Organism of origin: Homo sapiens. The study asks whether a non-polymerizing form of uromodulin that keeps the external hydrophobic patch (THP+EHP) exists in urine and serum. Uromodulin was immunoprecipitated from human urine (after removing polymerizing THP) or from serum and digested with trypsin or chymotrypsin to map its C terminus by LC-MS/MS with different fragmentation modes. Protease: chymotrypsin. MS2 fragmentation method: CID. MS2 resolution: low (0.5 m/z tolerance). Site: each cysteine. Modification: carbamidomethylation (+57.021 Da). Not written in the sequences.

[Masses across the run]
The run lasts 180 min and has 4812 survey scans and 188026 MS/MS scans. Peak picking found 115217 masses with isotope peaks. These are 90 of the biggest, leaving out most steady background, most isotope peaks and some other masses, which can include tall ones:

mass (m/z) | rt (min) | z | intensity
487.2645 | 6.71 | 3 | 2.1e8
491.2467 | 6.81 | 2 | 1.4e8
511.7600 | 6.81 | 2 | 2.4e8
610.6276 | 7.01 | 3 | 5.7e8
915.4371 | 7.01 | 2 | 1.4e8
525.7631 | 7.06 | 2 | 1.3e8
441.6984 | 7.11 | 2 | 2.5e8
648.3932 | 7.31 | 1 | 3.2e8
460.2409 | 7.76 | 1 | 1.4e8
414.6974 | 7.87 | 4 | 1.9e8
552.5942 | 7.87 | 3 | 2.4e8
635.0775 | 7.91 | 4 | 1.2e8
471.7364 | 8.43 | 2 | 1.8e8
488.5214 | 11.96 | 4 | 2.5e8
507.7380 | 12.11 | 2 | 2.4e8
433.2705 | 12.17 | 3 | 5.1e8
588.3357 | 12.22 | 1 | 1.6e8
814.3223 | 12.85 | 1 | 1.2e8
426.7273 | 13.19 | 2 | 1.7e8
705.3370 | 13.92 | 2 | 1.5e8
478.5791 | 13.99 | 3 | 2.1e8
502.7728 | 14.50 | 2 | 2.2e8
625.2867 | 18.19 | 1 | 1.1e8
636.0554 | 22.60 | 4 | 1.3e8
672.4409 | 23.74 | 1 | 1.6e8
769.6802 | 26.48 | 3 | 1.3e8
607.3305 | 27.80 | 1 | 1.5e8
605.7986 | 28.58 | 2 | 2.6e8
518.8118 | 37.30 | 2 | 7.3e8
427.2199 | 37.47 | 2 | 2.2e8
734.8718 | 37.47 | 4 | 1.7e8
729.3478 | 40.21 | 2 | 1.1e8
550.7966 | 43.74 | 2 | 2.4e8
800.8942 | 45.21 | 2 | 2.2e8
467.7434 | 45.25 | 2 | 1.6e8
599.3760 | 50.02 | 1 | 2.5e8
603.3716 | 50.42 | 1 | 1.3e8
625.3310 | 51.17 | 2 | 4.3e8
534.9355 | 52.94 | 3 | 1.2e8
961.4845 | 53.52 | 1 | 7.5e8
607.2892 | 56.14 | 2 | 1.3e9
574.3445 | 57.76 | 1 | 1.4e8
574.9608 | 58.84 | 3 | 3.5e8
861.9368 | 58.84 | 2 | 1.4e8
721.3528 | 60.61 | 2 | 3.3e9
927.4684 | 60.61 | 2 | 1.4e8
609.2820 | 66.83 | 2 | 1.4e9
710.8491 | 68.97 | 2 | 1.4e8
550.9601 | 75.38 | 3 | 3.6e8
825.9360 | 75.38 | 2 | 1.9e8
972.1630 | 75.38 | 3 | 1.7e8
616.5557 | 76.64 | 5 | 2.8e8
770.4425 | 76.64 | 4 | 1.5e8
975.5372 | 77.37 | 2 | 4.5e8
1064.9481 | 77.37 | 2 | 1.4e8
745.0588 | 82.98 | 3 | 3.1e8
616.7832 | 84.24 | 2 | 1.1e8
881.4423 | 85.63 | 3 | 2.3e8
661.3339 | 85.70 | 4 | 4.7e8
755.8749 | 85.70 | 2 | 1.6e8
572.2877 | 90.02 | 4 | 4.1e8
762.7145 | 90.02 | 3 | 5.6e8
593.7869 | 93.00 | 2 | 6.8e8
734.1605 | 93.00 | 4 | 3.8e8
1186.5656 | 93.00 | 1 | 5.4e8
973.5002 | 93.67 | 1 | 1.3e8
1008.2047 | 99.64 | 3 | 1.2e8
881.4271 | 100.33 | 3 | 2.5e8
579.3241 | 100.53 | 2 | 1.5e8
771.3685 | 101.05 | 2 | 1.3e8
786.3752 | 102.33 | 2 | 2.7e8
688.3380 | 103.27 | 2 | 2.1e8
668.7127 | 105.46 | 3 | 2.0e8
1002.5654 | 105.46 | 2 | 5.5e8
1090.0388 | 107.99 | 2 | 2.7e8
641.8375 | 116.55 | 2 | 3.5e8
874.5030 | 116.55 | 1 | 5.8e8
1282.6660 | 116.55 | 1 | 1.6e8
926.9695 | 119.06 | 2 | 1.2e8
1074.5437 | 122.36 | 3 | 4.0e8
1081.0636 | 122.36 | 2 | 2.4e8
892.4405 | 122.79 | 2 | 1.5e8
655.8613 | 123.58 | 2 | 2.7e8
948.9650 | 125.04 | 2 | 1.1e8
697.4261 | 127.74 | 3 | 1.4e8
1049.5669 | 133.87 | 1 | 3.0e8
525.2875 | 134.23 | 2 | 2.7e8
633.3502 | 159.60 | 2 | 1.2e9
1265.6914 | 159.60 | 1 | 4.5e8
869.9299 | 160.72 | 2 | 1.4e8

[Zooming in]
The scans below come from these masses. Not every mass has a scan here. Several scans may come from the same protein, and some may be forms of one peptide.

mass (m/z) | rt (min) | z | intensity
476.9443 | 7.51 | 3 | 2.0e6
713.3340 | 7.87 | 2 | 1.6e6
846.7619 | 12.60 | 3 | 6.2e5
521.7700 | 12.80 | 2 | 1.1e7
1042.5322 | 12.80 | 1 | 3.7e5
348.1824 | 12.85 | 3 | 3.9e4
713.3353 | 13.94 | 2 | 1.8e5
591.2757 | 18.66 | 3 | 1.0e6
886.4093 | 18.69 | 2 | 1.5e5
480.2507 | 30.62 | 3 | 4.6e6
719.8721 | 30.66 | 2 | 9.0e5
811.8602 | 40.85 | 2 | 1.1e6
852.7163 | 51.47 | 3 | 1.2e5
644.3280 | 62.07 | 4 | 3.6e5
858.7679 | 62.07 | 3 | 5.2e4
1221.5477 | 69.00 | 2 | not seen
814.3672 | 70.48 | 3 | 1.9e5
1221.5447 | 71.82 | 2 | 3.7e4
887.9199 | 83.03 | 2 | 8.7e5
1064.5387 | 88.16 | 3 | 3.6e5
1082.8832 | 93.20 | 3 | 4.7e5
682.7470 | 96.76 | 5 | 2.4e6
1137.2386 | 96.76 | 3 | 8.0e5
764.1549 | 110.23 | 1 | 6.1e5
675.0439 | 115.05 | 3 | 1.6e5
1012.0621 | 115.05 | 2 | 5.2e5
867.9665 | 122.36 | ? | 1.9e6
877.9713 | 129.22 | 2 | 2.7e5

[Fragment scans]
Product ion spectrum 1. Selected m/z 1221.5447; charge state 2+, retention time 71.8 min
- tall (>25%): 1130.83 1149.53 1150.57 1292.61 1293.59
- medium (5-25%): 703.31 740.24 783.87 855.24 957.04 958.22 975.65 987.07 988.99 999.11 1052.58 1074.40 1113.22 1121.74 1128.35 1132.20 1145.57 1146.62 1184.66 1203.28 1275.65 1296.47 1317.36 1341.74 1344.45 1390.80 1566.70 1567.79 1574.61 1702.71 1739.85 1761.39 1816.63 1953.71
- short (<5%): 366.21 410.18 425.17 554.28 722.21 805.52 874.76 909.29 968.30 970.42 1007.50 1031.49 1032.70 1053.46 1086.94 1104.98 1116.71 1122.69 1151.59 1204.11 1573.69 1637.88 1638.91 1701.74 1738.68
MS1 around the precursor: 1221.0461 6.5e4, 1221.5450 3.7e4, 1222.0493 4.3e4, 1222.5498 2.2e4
What it could be: {"SESGQN[Deamidated]VTARN[Deamidated]FPPSQDASGDLY": "60%", "SESGQN[Deamidated]VTARNFPPSQDASGDLY picked at isotope +1": "15%", "SESGQ[Deamidated]NVTARN[Deamidated]FPPSQDASGDLY": "10%", "SESGQN[Deamidated]VTARNFPPSQ[Deamidated]DASGDLY": "5%"}
From: Immunoglobulin alpha-2 heavy chain (P0DOX2) (or a close relative)
Assigned peaks for the first candidate: 410.18 [y3], 554.28 [y5], 740.24 [y7], 1052.58 [y10], 1149.53 [y11], 1296.47 [y12], 1567.79 [y14], 1739.85 [y16], 703.31 [b7], 1031.49 [b10], 1390.80 [b13], 1574.61 [b15], 1702.71 [b16], 1074.40 [b21^2], 1130.83 [b22^2], 722.21 [y7-18], 1275.65 [b12-18], 1053.46 [y10+i], 1150.57 [y11+i]

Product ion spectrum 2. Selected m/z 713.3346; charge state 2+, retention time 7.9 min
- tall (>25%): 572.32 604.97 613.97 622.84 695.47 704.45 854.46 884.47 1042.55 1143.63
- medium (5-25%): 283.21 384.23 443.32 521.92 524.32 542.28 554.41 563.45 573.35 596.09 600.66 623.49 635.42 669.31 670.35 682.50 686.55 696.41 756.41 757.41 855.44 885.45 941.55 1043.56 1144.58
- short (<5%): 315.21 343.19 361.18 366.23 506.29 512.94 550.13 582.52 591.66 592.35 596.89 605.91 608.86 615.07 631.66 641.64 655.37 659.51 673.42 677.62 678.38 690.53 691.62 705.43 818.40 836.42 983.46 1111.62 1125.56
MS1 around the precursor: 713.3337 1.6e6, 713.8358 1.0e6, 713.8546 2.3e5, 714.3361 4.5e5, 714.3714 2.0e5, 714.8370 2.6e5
What it could be: {"ASRQEPSQGTTTY": "99%"}
From: Immunoglobulin alpha-2 heavy chain (P0DOX2) (or a close relative)
Assigned peaks: 283.21 [y2], 384.23 [y3], 542.28 [y5], 670.35 [y6], 854.46 [y8], 983.46 [y9], 1111.62 [y10], 315.21 [b3], 443.32 [b4], 572.32 [b5], 669.31 [b6], 756.41 [b7], 884.47 [b8], 941.55 [b9], 1042.55 [b10], 1143.63 [b11], 622.84 [b12^2], 366.23 [y3-18], 524.32 [y5-18], 836.42 [y8-18], 554.41 [b5-18], 1125.56 [b11-18], 563.45 [b11-18^2], 704.45 [prec-18^2], 573.35 [b5+i], 855.44 [y8+i], 885.45 [b8+i], 1043.56 [b10+i], 1144.58 [b11+i]

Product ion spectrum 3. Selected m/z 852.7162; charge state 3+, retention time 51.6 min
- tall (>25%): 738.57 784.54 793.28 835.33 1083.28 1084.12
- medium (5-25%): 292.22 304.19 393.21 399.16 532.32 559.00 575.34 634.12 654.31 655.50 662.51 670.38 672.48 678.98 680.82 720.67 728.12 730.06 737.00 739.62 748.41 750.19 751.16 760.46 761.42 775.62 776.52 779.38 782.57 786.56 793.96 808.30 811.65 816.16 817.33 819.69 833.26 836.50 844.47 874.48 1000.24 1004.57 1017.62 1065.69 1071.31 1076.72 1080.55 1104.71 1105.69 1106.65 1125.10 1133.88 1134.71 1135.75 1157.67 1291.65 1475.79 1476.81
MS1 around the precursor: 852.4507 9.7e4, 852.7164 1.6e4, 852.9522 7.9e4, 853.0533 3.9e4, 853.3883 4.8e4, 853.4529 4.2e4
What it could be: {"TWTPSSGKSAVEGPPERDLCGCY picked at isotope +2": "90%"}
From: Immunoglobulin alpha-2 heavy chain (P0DOX2)
Assigned peaks: 399.16 [y3], 559.00 [y4], 672.48 [y5], 662.51 [y11^2], 1083.28 [y20^2], 1133.88 [y21^2], 738.57 [b21^3], 1125.10 [y21-18^2], 817.33 [a8]

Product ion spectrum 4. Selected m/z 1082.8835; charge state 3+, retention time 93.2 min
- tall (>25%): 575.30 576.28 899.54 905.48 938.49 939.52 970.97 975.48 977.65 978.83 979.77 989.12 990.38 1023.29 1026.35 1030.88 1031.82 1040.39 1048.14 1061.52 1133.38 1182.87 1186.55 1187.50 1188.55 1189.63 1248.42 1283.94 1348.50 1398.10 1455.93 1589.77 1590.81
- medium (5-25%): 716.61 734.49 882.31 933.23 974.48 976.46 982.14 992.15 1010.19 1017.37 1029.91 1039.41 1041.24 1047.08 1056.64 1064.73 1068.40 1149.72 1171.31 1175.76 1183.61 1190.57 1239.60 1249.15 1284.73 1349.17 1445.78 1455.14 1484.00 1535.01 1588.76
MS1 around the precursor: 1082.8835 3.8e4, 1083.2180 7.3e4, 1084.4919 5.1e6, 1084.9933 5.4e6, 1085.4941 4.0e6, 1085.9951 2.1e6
What it could be: {"AFTQKTIDRLAGKPTHINVSVVM[Oxidation]AEADGTC": "90%"}
From: Immunoglobulin alpha-2 heavy chain (P0DOX2)
Assigned peaks: 1068.40 [y10], 1588.76 [y29^2], 905.48 [b8], 1061.52 [b9], 1047.08 [b19^2], 1398.10 [b26^2], 1455.93 [b27^2], 1535.01 [b29^2]

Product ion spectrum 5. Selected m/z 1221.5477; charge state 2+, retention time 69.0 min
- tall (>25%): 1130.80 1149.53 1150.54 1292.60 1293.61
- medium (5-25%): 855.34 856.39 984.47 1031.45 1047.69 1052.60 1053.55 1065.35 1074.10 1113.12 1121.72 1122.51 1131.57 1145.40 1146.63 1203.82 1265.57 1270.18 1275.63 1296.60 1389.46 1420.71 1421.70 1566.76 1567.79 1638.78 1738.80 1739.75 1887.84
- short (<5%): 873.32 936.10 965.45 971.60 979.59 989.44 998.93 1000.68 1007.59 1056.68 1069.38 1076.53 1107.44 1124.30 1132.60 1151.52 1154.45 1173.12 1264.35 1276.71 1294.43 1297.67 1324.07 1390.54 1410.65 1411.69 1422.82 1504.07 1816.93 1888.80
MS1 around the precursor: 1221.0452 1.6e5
What it could be: {"SESGQNVTARN[Deamidated]FPPSQDASGDLY picked at isotope +1": "65%", "SESGQ[Deamidated]NVTARNFPPSQDASGDLY picked at isotope +1": "25%"}
From: Immunoglobulin alpha-2 heavy chain (P0DOX2) (or a close relative)
Assigned peaks for the first candidate: 1052.60 [y10], 1149.53 [y11], 1296.60 [y12], 1411.69 [y13], 1638.78 [y15], 1113.12 [y21^2], 1145.40 [b11], 1292.60 [b12], 1389.46 [b13], 1816.93 [b17], 1887.84 [b18], 1074.10 [b21^2], 1130.80 [b22^2], 1275.63 [b12-17], 1121.72 [b22-18^2], 1053.55 [y10+i], 1150.54 [y11+i], 1276.71 [b12-17+i], 1293.61 [b12+i], 1297.67 [y12+i], 1390.54 [b13+i], 1888.80 [b18+i]

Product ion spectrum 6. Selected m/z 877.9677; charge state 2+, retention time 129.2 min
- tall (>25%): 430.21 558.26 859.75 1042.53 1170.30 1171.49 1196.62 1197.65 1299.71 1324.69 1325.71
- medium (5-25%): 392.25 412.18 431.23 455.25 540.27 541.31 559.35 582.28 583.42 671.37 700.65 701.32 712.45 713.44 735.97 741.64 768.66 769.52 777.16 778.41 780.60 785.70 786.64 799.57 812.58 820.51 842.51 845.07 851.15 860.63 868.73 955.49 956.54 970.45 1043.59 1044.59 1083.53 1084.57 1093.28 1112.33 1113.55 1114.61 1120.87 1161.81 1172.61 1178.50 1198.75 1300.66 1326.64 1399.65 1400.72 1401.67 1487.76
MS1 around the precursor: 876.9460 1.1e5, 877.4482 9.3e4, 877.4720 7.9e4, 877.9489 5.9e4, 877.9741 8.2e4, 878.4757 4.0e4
What it could be: {"EVQLVETGGGLIQPGGSL picked at isotope +1": "70%", "EVQLVETGGGLIQ[Deamidated]PGGSL": "10%"}
From: Immunoglobulin alpha-2 heavy chain (P0DOX2) (or a close relative), if the peptide is right
Assigned peaks for the first candidate: 430.21 [y5], 558.26 [y6], 671.37 [y7], 955.49 [y11], 970.45 [b10], 1083.53 [b11], 1196.62 [b12], 1324.69 [b13], 412.18 [y5-18], 540.27 [y6-18], 1178.50 [b12-18], 868.73 [prec-18^2], 431.23 [y5+i], 559.35 [y6+i], 956.54 [y11+i], 1084.57 [b11+i], 1197.65 [b12+i], 1325.71 [b13+i]

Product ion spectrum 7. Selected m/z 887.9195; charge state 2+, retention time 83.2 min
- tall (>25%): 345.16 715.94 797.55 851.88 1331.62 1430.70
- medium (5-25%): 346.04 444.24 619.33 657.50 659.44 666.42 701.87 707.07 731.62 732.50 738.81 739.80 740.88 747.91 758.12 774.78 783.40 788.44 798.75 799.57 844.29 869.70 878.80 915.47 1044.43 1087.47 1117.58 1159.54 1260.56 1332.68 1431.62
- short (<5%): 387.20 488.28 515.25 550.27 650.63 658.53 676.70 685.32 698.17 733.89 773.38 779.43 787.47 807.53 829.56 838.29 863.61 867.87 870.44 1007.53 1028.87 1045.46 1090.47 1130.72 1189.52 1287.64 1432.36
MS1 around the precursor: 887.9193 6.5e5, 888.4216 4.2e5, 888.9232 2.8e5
What it could be: {"LQMN[Deamidated]SLRAEDTAVYY": "65%", "LQ[Deamidated]MNSLRAEDTAVYY": "35%"}
From: Immunoglobulin alpha-2 heavy chain (P0DOX2) (or a close relative)
Assigned peaks for the first candidate: 444.24 [y3], 515.25 [y4], 1087.47 [y9], 1287.64 [y11], 701.87 [y12^2], 488.28 [b4], 844.29 [b7], 915.47 [b8], 1044.43 [b9], 1159.54 [b10], 1260.56 [b11], 1331.62 [b12], 666.42 [b12^2], 1430.70 [b13], 715.94 [b13^2], 797.55 [b14^2], 657.50 [b12-18^2], 788.44 [b14-18^2], 345.16 [y2 or a3], 1045.46 [b9+i], 1332.68 [b12+i], 1431.62 [b13+i]

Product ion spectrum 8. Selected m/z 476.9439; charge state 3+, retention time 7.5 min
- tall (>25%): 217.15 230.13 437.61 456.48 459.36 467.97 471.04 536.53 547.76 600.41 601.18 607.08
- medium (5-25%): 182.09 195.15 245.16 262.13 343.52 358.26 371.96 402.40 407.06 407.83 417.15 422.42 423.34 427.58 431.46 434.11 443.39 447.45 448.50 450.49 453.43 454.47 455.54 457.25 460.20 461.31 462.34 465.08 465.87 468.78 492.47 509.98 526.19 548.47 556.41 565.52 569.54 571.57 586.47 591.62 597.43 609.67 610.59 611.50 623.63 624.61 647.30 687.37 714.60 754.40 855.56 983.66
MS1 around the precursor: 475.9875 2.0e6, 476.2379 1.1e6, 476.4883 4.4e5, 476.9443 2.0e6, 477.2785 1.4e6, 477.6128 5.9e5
What it could be: {"TQKTIDRLAGKPT": "99%"}
From: Immunoglobulin alpha-2 heavy chain (P0DOX2) (or a close relative)
Assigned peaks: 217.15 [y2], 402.40 [y4], 586.47 [y6], 371.96 [y7^2], 536.53 [y10^2], 600.41 [y11^2], 443.39 [y12^3], 230.13 [b2], 358.26 [b3], 459.36 [b4], 687.37 [b6], 422.42 [b7^2], 607.08 [b11^2], 471.04 [prec-18^3], 460.20 [b4+i]

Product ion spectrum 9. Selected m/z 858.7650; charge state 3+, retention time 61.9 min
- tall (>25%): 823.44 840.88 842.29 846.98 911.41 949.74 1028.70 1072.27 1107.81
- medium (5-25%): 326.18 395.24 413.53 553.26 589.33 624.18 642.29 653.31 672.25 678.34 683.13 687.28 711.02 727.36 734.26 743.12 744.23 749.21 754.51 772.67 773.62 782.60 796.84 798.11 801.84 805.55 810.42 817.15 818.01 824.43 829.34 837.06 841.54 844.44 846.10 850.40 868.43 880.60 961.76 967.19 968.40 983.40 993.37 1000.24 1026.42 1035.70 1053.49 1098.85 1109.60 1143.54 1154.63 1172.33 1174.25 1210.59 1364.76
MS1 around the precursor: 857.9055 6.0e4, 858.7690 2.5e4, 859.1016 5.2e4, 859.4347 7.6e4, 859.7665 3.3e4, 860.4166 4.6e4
What it could be: {"TCTAAHPELKTPLTAN[Deamidated]ITKSGNTF": "85%"}
From: Immunoglobulin alpha-2 heavy chain (P0DOX2) (or a close relative)
Assigned peaks: 653.31 [y6], 754.51 [y7], 1053.49 [y10], 1154.63 [y11], 1364.76 [y13], 683.13 [y13^2], 967.19 [y18^2], 1035.70 [y19^2], 642.29 [b6], 868.43 [b8], 1109.60 [b10], 1210.59 [b11], 711.02 [b13^2], 796.84 [b15^2], 911.41 [b17^2], 961.76 [b18^2], 624.18 [b6-18], 850.40 [b8-18 or y8-17]

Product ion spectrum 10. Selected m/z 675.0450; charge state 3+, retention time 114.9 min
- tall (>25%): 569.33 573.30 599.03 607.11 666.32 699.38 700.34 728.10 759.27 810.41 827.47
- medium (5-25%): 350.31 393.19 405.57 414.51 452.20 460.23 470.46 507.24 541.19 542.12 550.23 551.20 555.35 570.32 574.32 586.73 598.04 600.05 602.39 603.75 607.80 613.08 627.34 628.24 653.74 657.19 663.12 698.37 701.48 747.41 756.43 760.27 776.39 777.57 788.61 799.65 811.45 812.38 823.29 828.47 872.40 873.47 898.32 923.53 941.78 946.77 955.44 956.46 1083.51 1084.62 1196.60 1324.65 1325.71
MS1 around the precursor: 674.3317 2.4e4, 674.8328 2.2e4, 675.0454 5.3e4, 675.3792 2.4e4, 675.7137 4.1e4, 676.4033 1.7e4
What it could be: {"EVQLVETGGGLIQPGGSLRL": "99%"}
From: Immunoglobulin alpha-2 heavy chain (P0DOX2) (or a close relative)
Assigned peaks: 602.39 [y6], 699.38 [y7], 350.31 [y7^2], 827.47 [y8], 414.51 [y8^2], 613.08 [y13^2], 728.10 [y15^2], 777.57 [y16^2], 898.32 [y18^2], 569.33 [b5], 698.37 [b6], 1083.51 [b11], 1196.60 [b12], 599.03 [b12^2], 1324.65 [b13], 946.77 [b19^2], 810.41 [y8-17], 923.53 [y9-17], 603.75 [y13-18^2], 452.20 [b4-18], 759.27 [b16-18^2], 570.32 [b5+i], 700.34 [y7+i], 811.45 [y8-17+i], 1084.62 [b11+i]

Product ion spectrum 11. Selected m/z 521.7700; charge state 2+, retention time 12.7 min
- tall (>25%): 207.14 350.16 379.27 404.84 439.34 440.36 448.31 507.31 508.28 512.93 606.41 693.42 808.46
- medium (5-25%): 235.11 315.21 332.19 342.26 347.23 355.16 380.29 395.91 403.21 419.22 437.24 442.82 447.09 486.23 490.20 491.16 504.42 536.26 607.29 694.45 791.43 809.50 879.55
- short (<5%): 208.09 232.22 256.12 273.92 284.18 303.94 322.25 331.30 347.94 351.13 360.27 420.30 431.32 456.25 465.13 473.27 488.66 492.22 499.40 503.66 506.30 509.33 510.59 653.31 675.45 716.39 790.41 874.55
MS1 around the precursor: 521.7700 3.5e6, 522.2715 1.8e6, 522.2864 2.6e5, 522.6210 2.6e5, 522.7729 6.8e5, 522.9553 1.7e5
What it could be: {"YADSVKGRF": "99%"}
From: Immunoglobulin alpha-2 heavy chain (P0DOX2) (or a close relative)
Assigned peaks: 379.27 [y3], 507.31 [y4], 606.41 [y5], 693.42 [y6], 347.23 [y6^2], 808.46 [y7], 404.84 [y7^2], 879.55 [y8], 440.36 [y8^2], 235.11 [b2], 350.16 [b3], 437.24 [b4], 536.26 [b5], 439.34 [b8^2], 490.20 [y4-17], 675.45 [y6-18], 790.41 [y7-18], 791.43 [y7-17], 395.91 [y7-18^2], 332.19 [b3-18], 419.22 [b4-18], 207.14 [a2], 512.93 [prec-18^2], 351.13 [b3+i], 380.29 [y3+i], 420.30 [b4-18+i], 508.28 [y4+i], 607.29 [y5+i], 694.45 [y6+i], 809.50 [y7+i]

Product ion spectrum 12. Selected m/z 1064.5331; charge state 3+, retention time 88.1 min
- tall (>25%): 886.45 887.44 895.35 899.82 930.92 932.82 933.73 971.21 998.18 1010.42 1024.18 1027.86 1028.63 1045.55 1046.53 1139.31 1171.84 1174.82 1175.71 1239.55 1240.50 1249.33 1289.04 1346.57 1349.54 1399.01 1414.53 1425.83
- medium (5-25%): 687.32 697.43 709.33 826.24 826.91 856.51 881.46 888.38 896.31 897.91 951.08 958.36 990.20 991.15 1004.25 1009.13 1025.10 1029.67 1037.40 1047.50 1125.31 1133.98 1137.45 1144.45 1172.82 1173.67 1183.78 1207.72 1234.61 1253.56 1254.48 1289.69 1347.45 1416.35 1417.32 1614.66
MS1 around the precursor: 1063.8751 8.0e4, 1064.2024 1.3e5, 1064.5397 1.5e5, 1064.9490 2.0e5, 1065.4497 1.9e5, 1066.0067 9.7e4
What it could be: {"TQKTIDRLAGKPTHINVSVVM[Oxidation]AEADGTCY": "90%"}
From: Immunoglobulin alpha-2 heavy chain (P0DOX2)
Assigned peaks: 886.45 [y8], 1174.82 [y22^2], 687.32 [b6], 1289.04 [b24^2], 1346.57 [b25^2], 1425.83 [b27^2], 951.08 [b27^3], 1253.56 [b23^2 or y23^2]

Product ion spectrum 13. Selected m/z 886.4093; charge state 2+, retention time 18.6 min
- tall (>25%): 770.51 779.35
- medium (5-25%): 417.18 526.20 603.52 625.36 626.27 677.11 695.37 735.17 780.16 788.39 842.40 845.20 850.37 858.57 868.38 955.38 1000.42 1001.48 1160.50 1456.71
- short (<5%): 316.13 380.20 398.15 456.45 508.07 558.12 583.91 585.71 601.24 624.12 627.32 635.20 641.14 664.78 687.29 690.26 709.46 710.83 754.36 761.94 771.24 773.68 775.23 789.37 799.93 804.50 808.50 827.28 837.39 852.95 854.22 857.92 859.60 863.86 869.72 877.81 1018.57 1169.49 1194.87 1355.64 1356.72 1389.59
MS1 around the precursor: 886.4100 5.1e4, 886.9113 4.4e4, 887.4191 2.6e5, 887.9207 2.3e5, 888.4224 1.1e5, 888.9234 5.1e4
What it could be: {"TLPATQCPDGKSVTCH": "99%"}
From: Immunoglobulin alpha-2 heavy chain (P0DOX2) (or a close relative)
Assigned peaks: 316.13 [y2], 417.18 [y3], 788.39 [y7], 1000.42 [y9], 1160.50 [y10], 1389.59 [y12], 695.37 [y12^2], 779.35 [y14^2], 1169.49 [b11], 1355.64 [b13], 1456.71 [b14], 754.36 [b7-18], 770.51 [y14-18^2 or y7-18], 789.37 [y7+i], 1001.48 [y9+i], 1356.72 [b13+i]

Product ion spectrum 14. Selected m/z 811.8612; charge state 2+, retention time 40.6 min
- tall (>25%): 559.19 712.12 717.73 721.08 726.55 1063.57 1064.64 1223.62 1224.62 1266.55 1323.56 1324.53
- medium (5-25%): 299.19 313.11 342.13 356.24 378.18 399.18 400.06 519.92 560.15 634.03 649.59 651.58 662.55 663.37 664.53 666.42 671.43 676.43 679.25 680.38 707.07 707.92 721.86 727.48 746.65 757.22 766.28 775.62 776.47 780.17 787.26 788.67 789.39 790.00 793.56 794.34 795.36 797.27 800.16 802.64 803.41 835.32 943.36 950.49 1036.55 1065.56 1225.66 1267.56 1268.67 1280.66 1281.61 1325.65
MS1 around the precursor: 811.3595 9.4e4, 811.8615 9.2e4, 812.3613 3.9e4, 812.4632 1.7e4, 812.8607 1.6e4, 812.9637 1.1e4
What it could be: {"AVEGPPERDLCGCY": "90%"}
From: Immunoglobulin alpha-2 heavy chain (P0DOX2)
Assigned peaks: 342.13 [y2], 399.18 [y3], 559.19 [y4], 787.26 [y6], 943.36 [y7], 1266.55 [y10], 634.03 [y10^2], 1323.56 [y11], 662.55 [y11^2], 726.55 [y12^2], 680.38 [b7], 1036.55 [a10], 400.06 [y3+i], 560.15 [y4+i], 1267.56 [y10+i], 1324.53 [y11+i]

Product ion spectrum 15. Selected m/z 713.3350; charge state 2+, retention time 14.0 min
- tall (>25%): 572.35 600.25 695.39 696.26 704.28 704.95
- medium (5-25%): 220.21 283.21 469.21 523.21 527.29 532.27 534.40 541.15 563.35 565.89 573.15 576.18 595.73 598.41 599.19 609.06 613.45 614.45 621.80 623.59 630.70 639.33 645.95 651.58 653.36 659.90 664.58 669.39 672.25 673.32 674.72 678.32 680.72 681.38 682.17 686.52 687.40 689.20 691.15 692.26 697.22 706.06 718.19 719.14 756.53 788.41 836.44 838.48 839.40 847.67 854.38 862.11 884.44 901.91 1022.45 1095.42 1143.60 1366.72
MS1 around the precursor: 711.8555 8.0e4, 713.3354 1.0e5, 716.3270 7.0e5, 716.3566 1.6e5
Same precursor as scan 2, but 6 min later. The peaks in common include that scan's b5, b6, b7, b8, b11, y2 and y8.
What it could be: {"ASRQEPSQGTTTY": "90%"}
From: Immunoglobulin alpha-2 heavy chain (P0DOX2) (or a close relative)
Assigned peaks: 283.21 [y2], 854.38 [y8], 572.35 [b5], 669.39 [b6], 756.53 [b7], 884.44 [b8], 1143.60 [b11], 653.36 [y6-17], 836.44 [y8-18], 704.28 [prec-18^2]

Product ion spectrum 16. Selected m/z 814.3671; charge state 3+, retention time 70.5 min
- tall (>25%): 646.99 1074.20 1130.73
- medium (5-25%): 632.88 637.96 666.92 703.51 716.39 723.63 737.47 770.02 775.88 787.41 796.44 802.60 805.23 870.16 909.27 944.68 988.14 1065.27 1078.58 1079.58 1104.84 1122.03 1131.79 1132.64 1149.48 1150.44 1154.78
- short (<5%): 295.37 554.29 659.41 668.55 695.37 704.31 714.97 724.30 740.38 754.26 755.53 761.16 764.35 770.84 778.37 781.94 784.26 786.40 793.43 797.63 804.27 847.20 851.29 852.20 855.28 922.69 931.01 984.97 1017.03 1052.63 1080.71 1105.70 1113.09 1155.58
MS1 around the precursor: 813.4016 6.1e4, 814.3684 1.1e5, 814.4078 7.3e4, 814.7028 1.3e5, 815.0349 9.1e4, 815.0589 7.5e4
What it could be: {"SESGQN[Deamidated]VTARNFPPSQDASGDLY": "60%", "SESGQ[Deamidated]NVTARNFPPSQDASGDLY": "30%"}
From: Immunoglobulin alpha-2 heavy chain (P0DOX2) (or a close relative)
Assigned peaks for the first candidate: 554.29 [y5], 740.38 [y7], 1052.63 [y10], 1149.48 [y11], 870.16 [y16^2], 1113.09 [y21^2], 804.27 [b8], 646.99 [b12^2], 695.37 [b13^2], 944.68 [b18^2], 988.14 [b19^2], 1074.20 [b21^2], 1130.73 [b22^2], 786.40 [b8-18], 637.96 [b12-18^2], 1150.44 [y11+i]

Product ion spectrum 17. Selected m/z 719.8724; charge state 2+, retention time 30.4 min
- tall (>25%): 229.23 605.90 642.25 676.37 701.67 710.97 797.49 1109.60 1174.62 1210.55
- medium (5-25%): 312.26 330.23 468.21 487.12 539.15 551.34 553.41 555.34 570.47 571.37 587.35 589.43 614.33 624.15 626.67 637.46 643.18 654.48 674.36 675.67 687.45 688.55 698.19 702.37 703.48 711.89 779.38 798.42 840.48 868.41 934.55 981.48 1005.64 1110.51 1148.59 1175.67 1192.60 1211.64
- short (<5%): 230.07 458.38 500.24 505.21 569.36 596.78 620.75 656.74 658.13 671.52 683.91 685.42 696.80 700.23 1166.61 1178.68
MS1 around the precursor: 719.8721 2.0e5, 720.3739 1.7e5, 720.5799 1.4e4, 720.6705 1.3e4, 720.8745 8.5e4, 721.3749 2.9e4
Compared with scan 9, the neutral mass is about 1135.54 Da lighter. The peaks in common include that scan's b6, b8, b10 and b11. Moved by the same mass: that scan's y13 to 229.23 (y2 here).
What it could be: {"TCTAAHPELKTPL": "99%"}
From: Immunoglobulin alpha-2 heavy chain (P0DOX2) (or a close relative)
Assigned peaks: 229.23 [y2], 330.23 [y3], 458.38 [y4], 571.37 [y5], 797.49 [y7], 934.55 [y8], 1005.64 [y9], 589.43 [y11^2], 505.21 [b5], 642.25 [b6], 868.41 [b8], 981.48 [b9], 1109.60 [b10], 555.34 [b10^2], 1210.55 [b11], 605.90 [b11^2], 312.26 [y3-18], 553.41 [y5-18], 487.12 [b5-18], 1192.60 [b11-18], 614.33 [a6], 840.48 [a8], 710.97 [prec-18^2], 643.18 [b6+i], 798.42 [y7+i], 1110.51 [b10+i], 1211.64 [b11+i]

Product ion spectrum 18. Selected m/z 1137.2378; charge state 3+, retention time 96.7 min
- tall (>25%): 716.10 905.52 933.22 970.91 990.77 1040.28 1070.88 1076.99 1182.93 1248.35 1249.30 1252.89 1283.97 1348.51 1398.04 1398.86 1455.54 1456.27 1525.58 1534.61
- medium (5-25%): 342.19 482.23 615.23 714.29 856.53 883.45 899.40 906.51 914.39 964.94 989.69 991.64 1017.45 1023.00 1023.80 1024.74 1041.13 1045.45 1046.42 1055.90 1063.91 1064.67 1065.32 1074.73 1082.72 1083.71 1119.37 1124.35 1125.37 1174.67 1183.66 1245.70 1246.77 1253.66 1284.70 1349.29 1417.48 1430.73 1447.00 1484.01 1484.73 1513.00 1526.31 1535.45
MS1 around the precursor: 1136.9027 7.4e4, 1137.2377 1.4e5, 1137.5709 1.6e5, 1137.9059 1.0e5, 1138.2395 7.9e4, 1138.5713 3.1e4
Compared with scan 4, the neutral mass is about 163.06 Da heavier. Recurring here: scan 4's b8, b26^2, b27^2 and b29^2.
What it could be: {"AFTQKTIDRLAGKPTHINVSVVM[Oxidation]AEADGTCY": "90%"}
From: Immunoglobulin alpha-2 heavy chain (P0DOX2)
Assigned peaks: 342.19 [y2], 615.23 [y5], 1417.48 [y13], 990.77 [y18^2], 1252.89 [y23^2], 905.52 [b8], 1174.67 [b10], 1245.70 [b11], 1430.73 [b13], 716.10 [b13^2], 883.45 [b16^2], 1398.04 [b26^2], 1455.54 [b27^2], 1484.73 [b28^2], 1534.61 [b29^2], 1023.80 [b29^3], 1076.99 [b30^3], 482.23 [y4-18], 1284.70 [b12-18], 1447.00 [b27-18^2], 906.51 [b8+i], 1246.77 [b11+i]

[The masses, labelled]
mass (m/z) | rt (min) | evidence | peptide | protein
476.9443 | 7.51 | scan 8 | TQKTIDRLAGKPT | Immunoglobulin alpha-2 heavy chain (P0DOX2) (or a close relative)
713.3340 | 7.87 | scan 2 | ASRQEPSQGTTTY | Immunoglobulin alpha-2 heavy chain (P0DOX2) (or a close relative)
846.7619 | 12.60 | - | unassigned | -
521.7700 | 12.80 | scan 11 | YADSVKGRF | Immunoglobulin alpha-2 heavy chain (P0DOX2) (or a close relative)
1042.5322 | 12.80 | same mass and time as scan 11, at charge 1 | YADSVKGRF | Immunoglobulin alpha-2 heavy chain (P0DOX2) (or a close relative)
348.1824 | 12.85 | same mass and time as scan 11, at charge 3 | YADSVKGRF | Immunoglobulin alpha-2 heavy chain (P0DOX2) (or a close relative)
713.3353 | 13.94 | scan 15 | ASRQEPSQGTTTY | Immunoglobulin alpha-2 heavy chain (P0DOX2) (or a close relative)
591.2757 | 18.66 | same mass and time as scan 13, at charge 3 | TLPATQCPDGKSVTCH | Immunoglobulin alpha-2 heavy chain (P0DOX2) (or a close relative)
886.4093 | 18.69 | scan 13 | TLPATQCPDGKSVTCH | Immunoglobulin alpha-2 heavy chain (P0DOX2) (or a close relative)
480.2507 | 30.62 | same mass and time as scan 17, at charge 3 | TCTAAHPELKTPL | Immunoglobulin alpha-2 heavy chain (P0DOX2) (or a close relative)
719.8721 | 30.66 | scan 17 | TCTAAHPELKTPL | Immunoglobulin alpha-2 heavy chain (P0DOX2) (or a close relative)
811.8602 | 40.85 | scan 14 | AVEGPPERDLCGCY | Immunoglobulin alpha-2 heavy chain (P0DOX2)
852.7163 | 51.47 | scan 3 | TWTPSSGKSAVEGPPERDLCGCY picked at isotope +2 | Immunoglobulin alpha-2 heavy chain (P0DOX2)
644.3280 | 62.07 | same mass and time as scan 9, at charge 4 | TCTAAHPELKTPLTAN[Deamidated]ITKSGNTF | Immunoglobulin alpha-2 heavy chain (P0DOX2) (or a close relative)
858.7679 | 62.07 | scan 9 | TCTAAHPELKTPLTAN[Deamidated]ITKSGNTF | Immunoglobulin alpha-2 heavy chain (P0DOX2) (or a close relative)
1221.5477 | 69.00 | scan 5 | SESGQNVTARN[Deamidated]FPPSQDASGDLY picked at isotope +1 (uncertain) | Immunoglobulin alpha-2 heavy chain (P0DOX2) (or a close relative)
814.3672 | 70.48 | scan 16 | SESGQN[Deamidated]VTARNFPPSQDASGDLY (site uncertain) | Immunoglobulin alpha-2 heavy chain (P0DOX2) (or a close relative)
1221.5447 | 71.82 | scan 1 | SESGQN[Deamidated]VTARN[Deamidated]FPPSQDASGDLY (modification uncertain) | Immunoglobulin alpha-2 heavy chain (P0DOX2) (or a close relative)
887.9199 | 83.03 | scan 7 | LQMN[Deamidated]SLRAEDTAVYY (site uncertain) | Immunoglobulin alpha-2 heavy chain (P0DOX2) (or a close relative)
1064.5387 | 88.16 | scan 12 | TQKTIDRLAGKPTHINVSVVM[Oxidation]AEADGTCY | Immunoglobulin alpha-2 heavy chain (P0DOX2)
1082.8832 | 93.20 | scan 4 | AFTQKTIDRLAGKPTHINVSVVM[Oxidation]AEADGTC | Immunoglobulin alpha-2 heavy chain (P0DOX2)
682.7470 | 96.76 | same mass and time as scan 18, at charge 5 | AFTQKTIDRLAGKPTHINVSVVM[Oxidation]AEADGTCY | Immunoglobulin alpha-2 heavy chain (P0DOX2)
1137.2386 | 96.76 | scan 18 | AFTQKTIDRLAGKPTHINVSVVM[Oxidation]AEADGTCY | Immunoglobulin alpha-2 heavy chain (P0DOX2)
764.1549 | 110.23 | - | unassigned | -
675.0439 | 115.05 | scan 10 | EVQLVETGGGLIQPGGSLRL | Immunoglobulin alpha-2 heavy chain (P0DOX2) (or a close relative)
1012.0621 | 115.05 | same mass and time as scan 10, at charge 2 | EVQLVETGGGLIQPGGSLRL | Immunoglobulin alpha-2 heavy chain (P0DOX2) (or a close relative)
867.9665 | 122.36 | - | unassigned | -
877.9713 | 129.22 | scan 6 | EVQLVETGGGLIQPGGSL picked at isotope +1 (uncertain) | Immunoglobulin alpha-2 heavy chain (P0DOX2) (or a close relative), if the peptide is right

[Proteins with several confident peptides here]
- Scans 1, 2, 3, 4, 5, 7, 8, 9, 10, 11, 12, 13, 14, 15, 16, 17 and 18: 14 peptides of Immunoglobulin alpha-2 heavy chain (P0DOX2). These scans cover residues 1-20, 59-67, 80-94, 157-179, 186-201, 263-285, 305-328, 382-394 and 425-455 of its 455 residues. 9 of the peptides could also come from a close relative. Scan 6 may belong here too.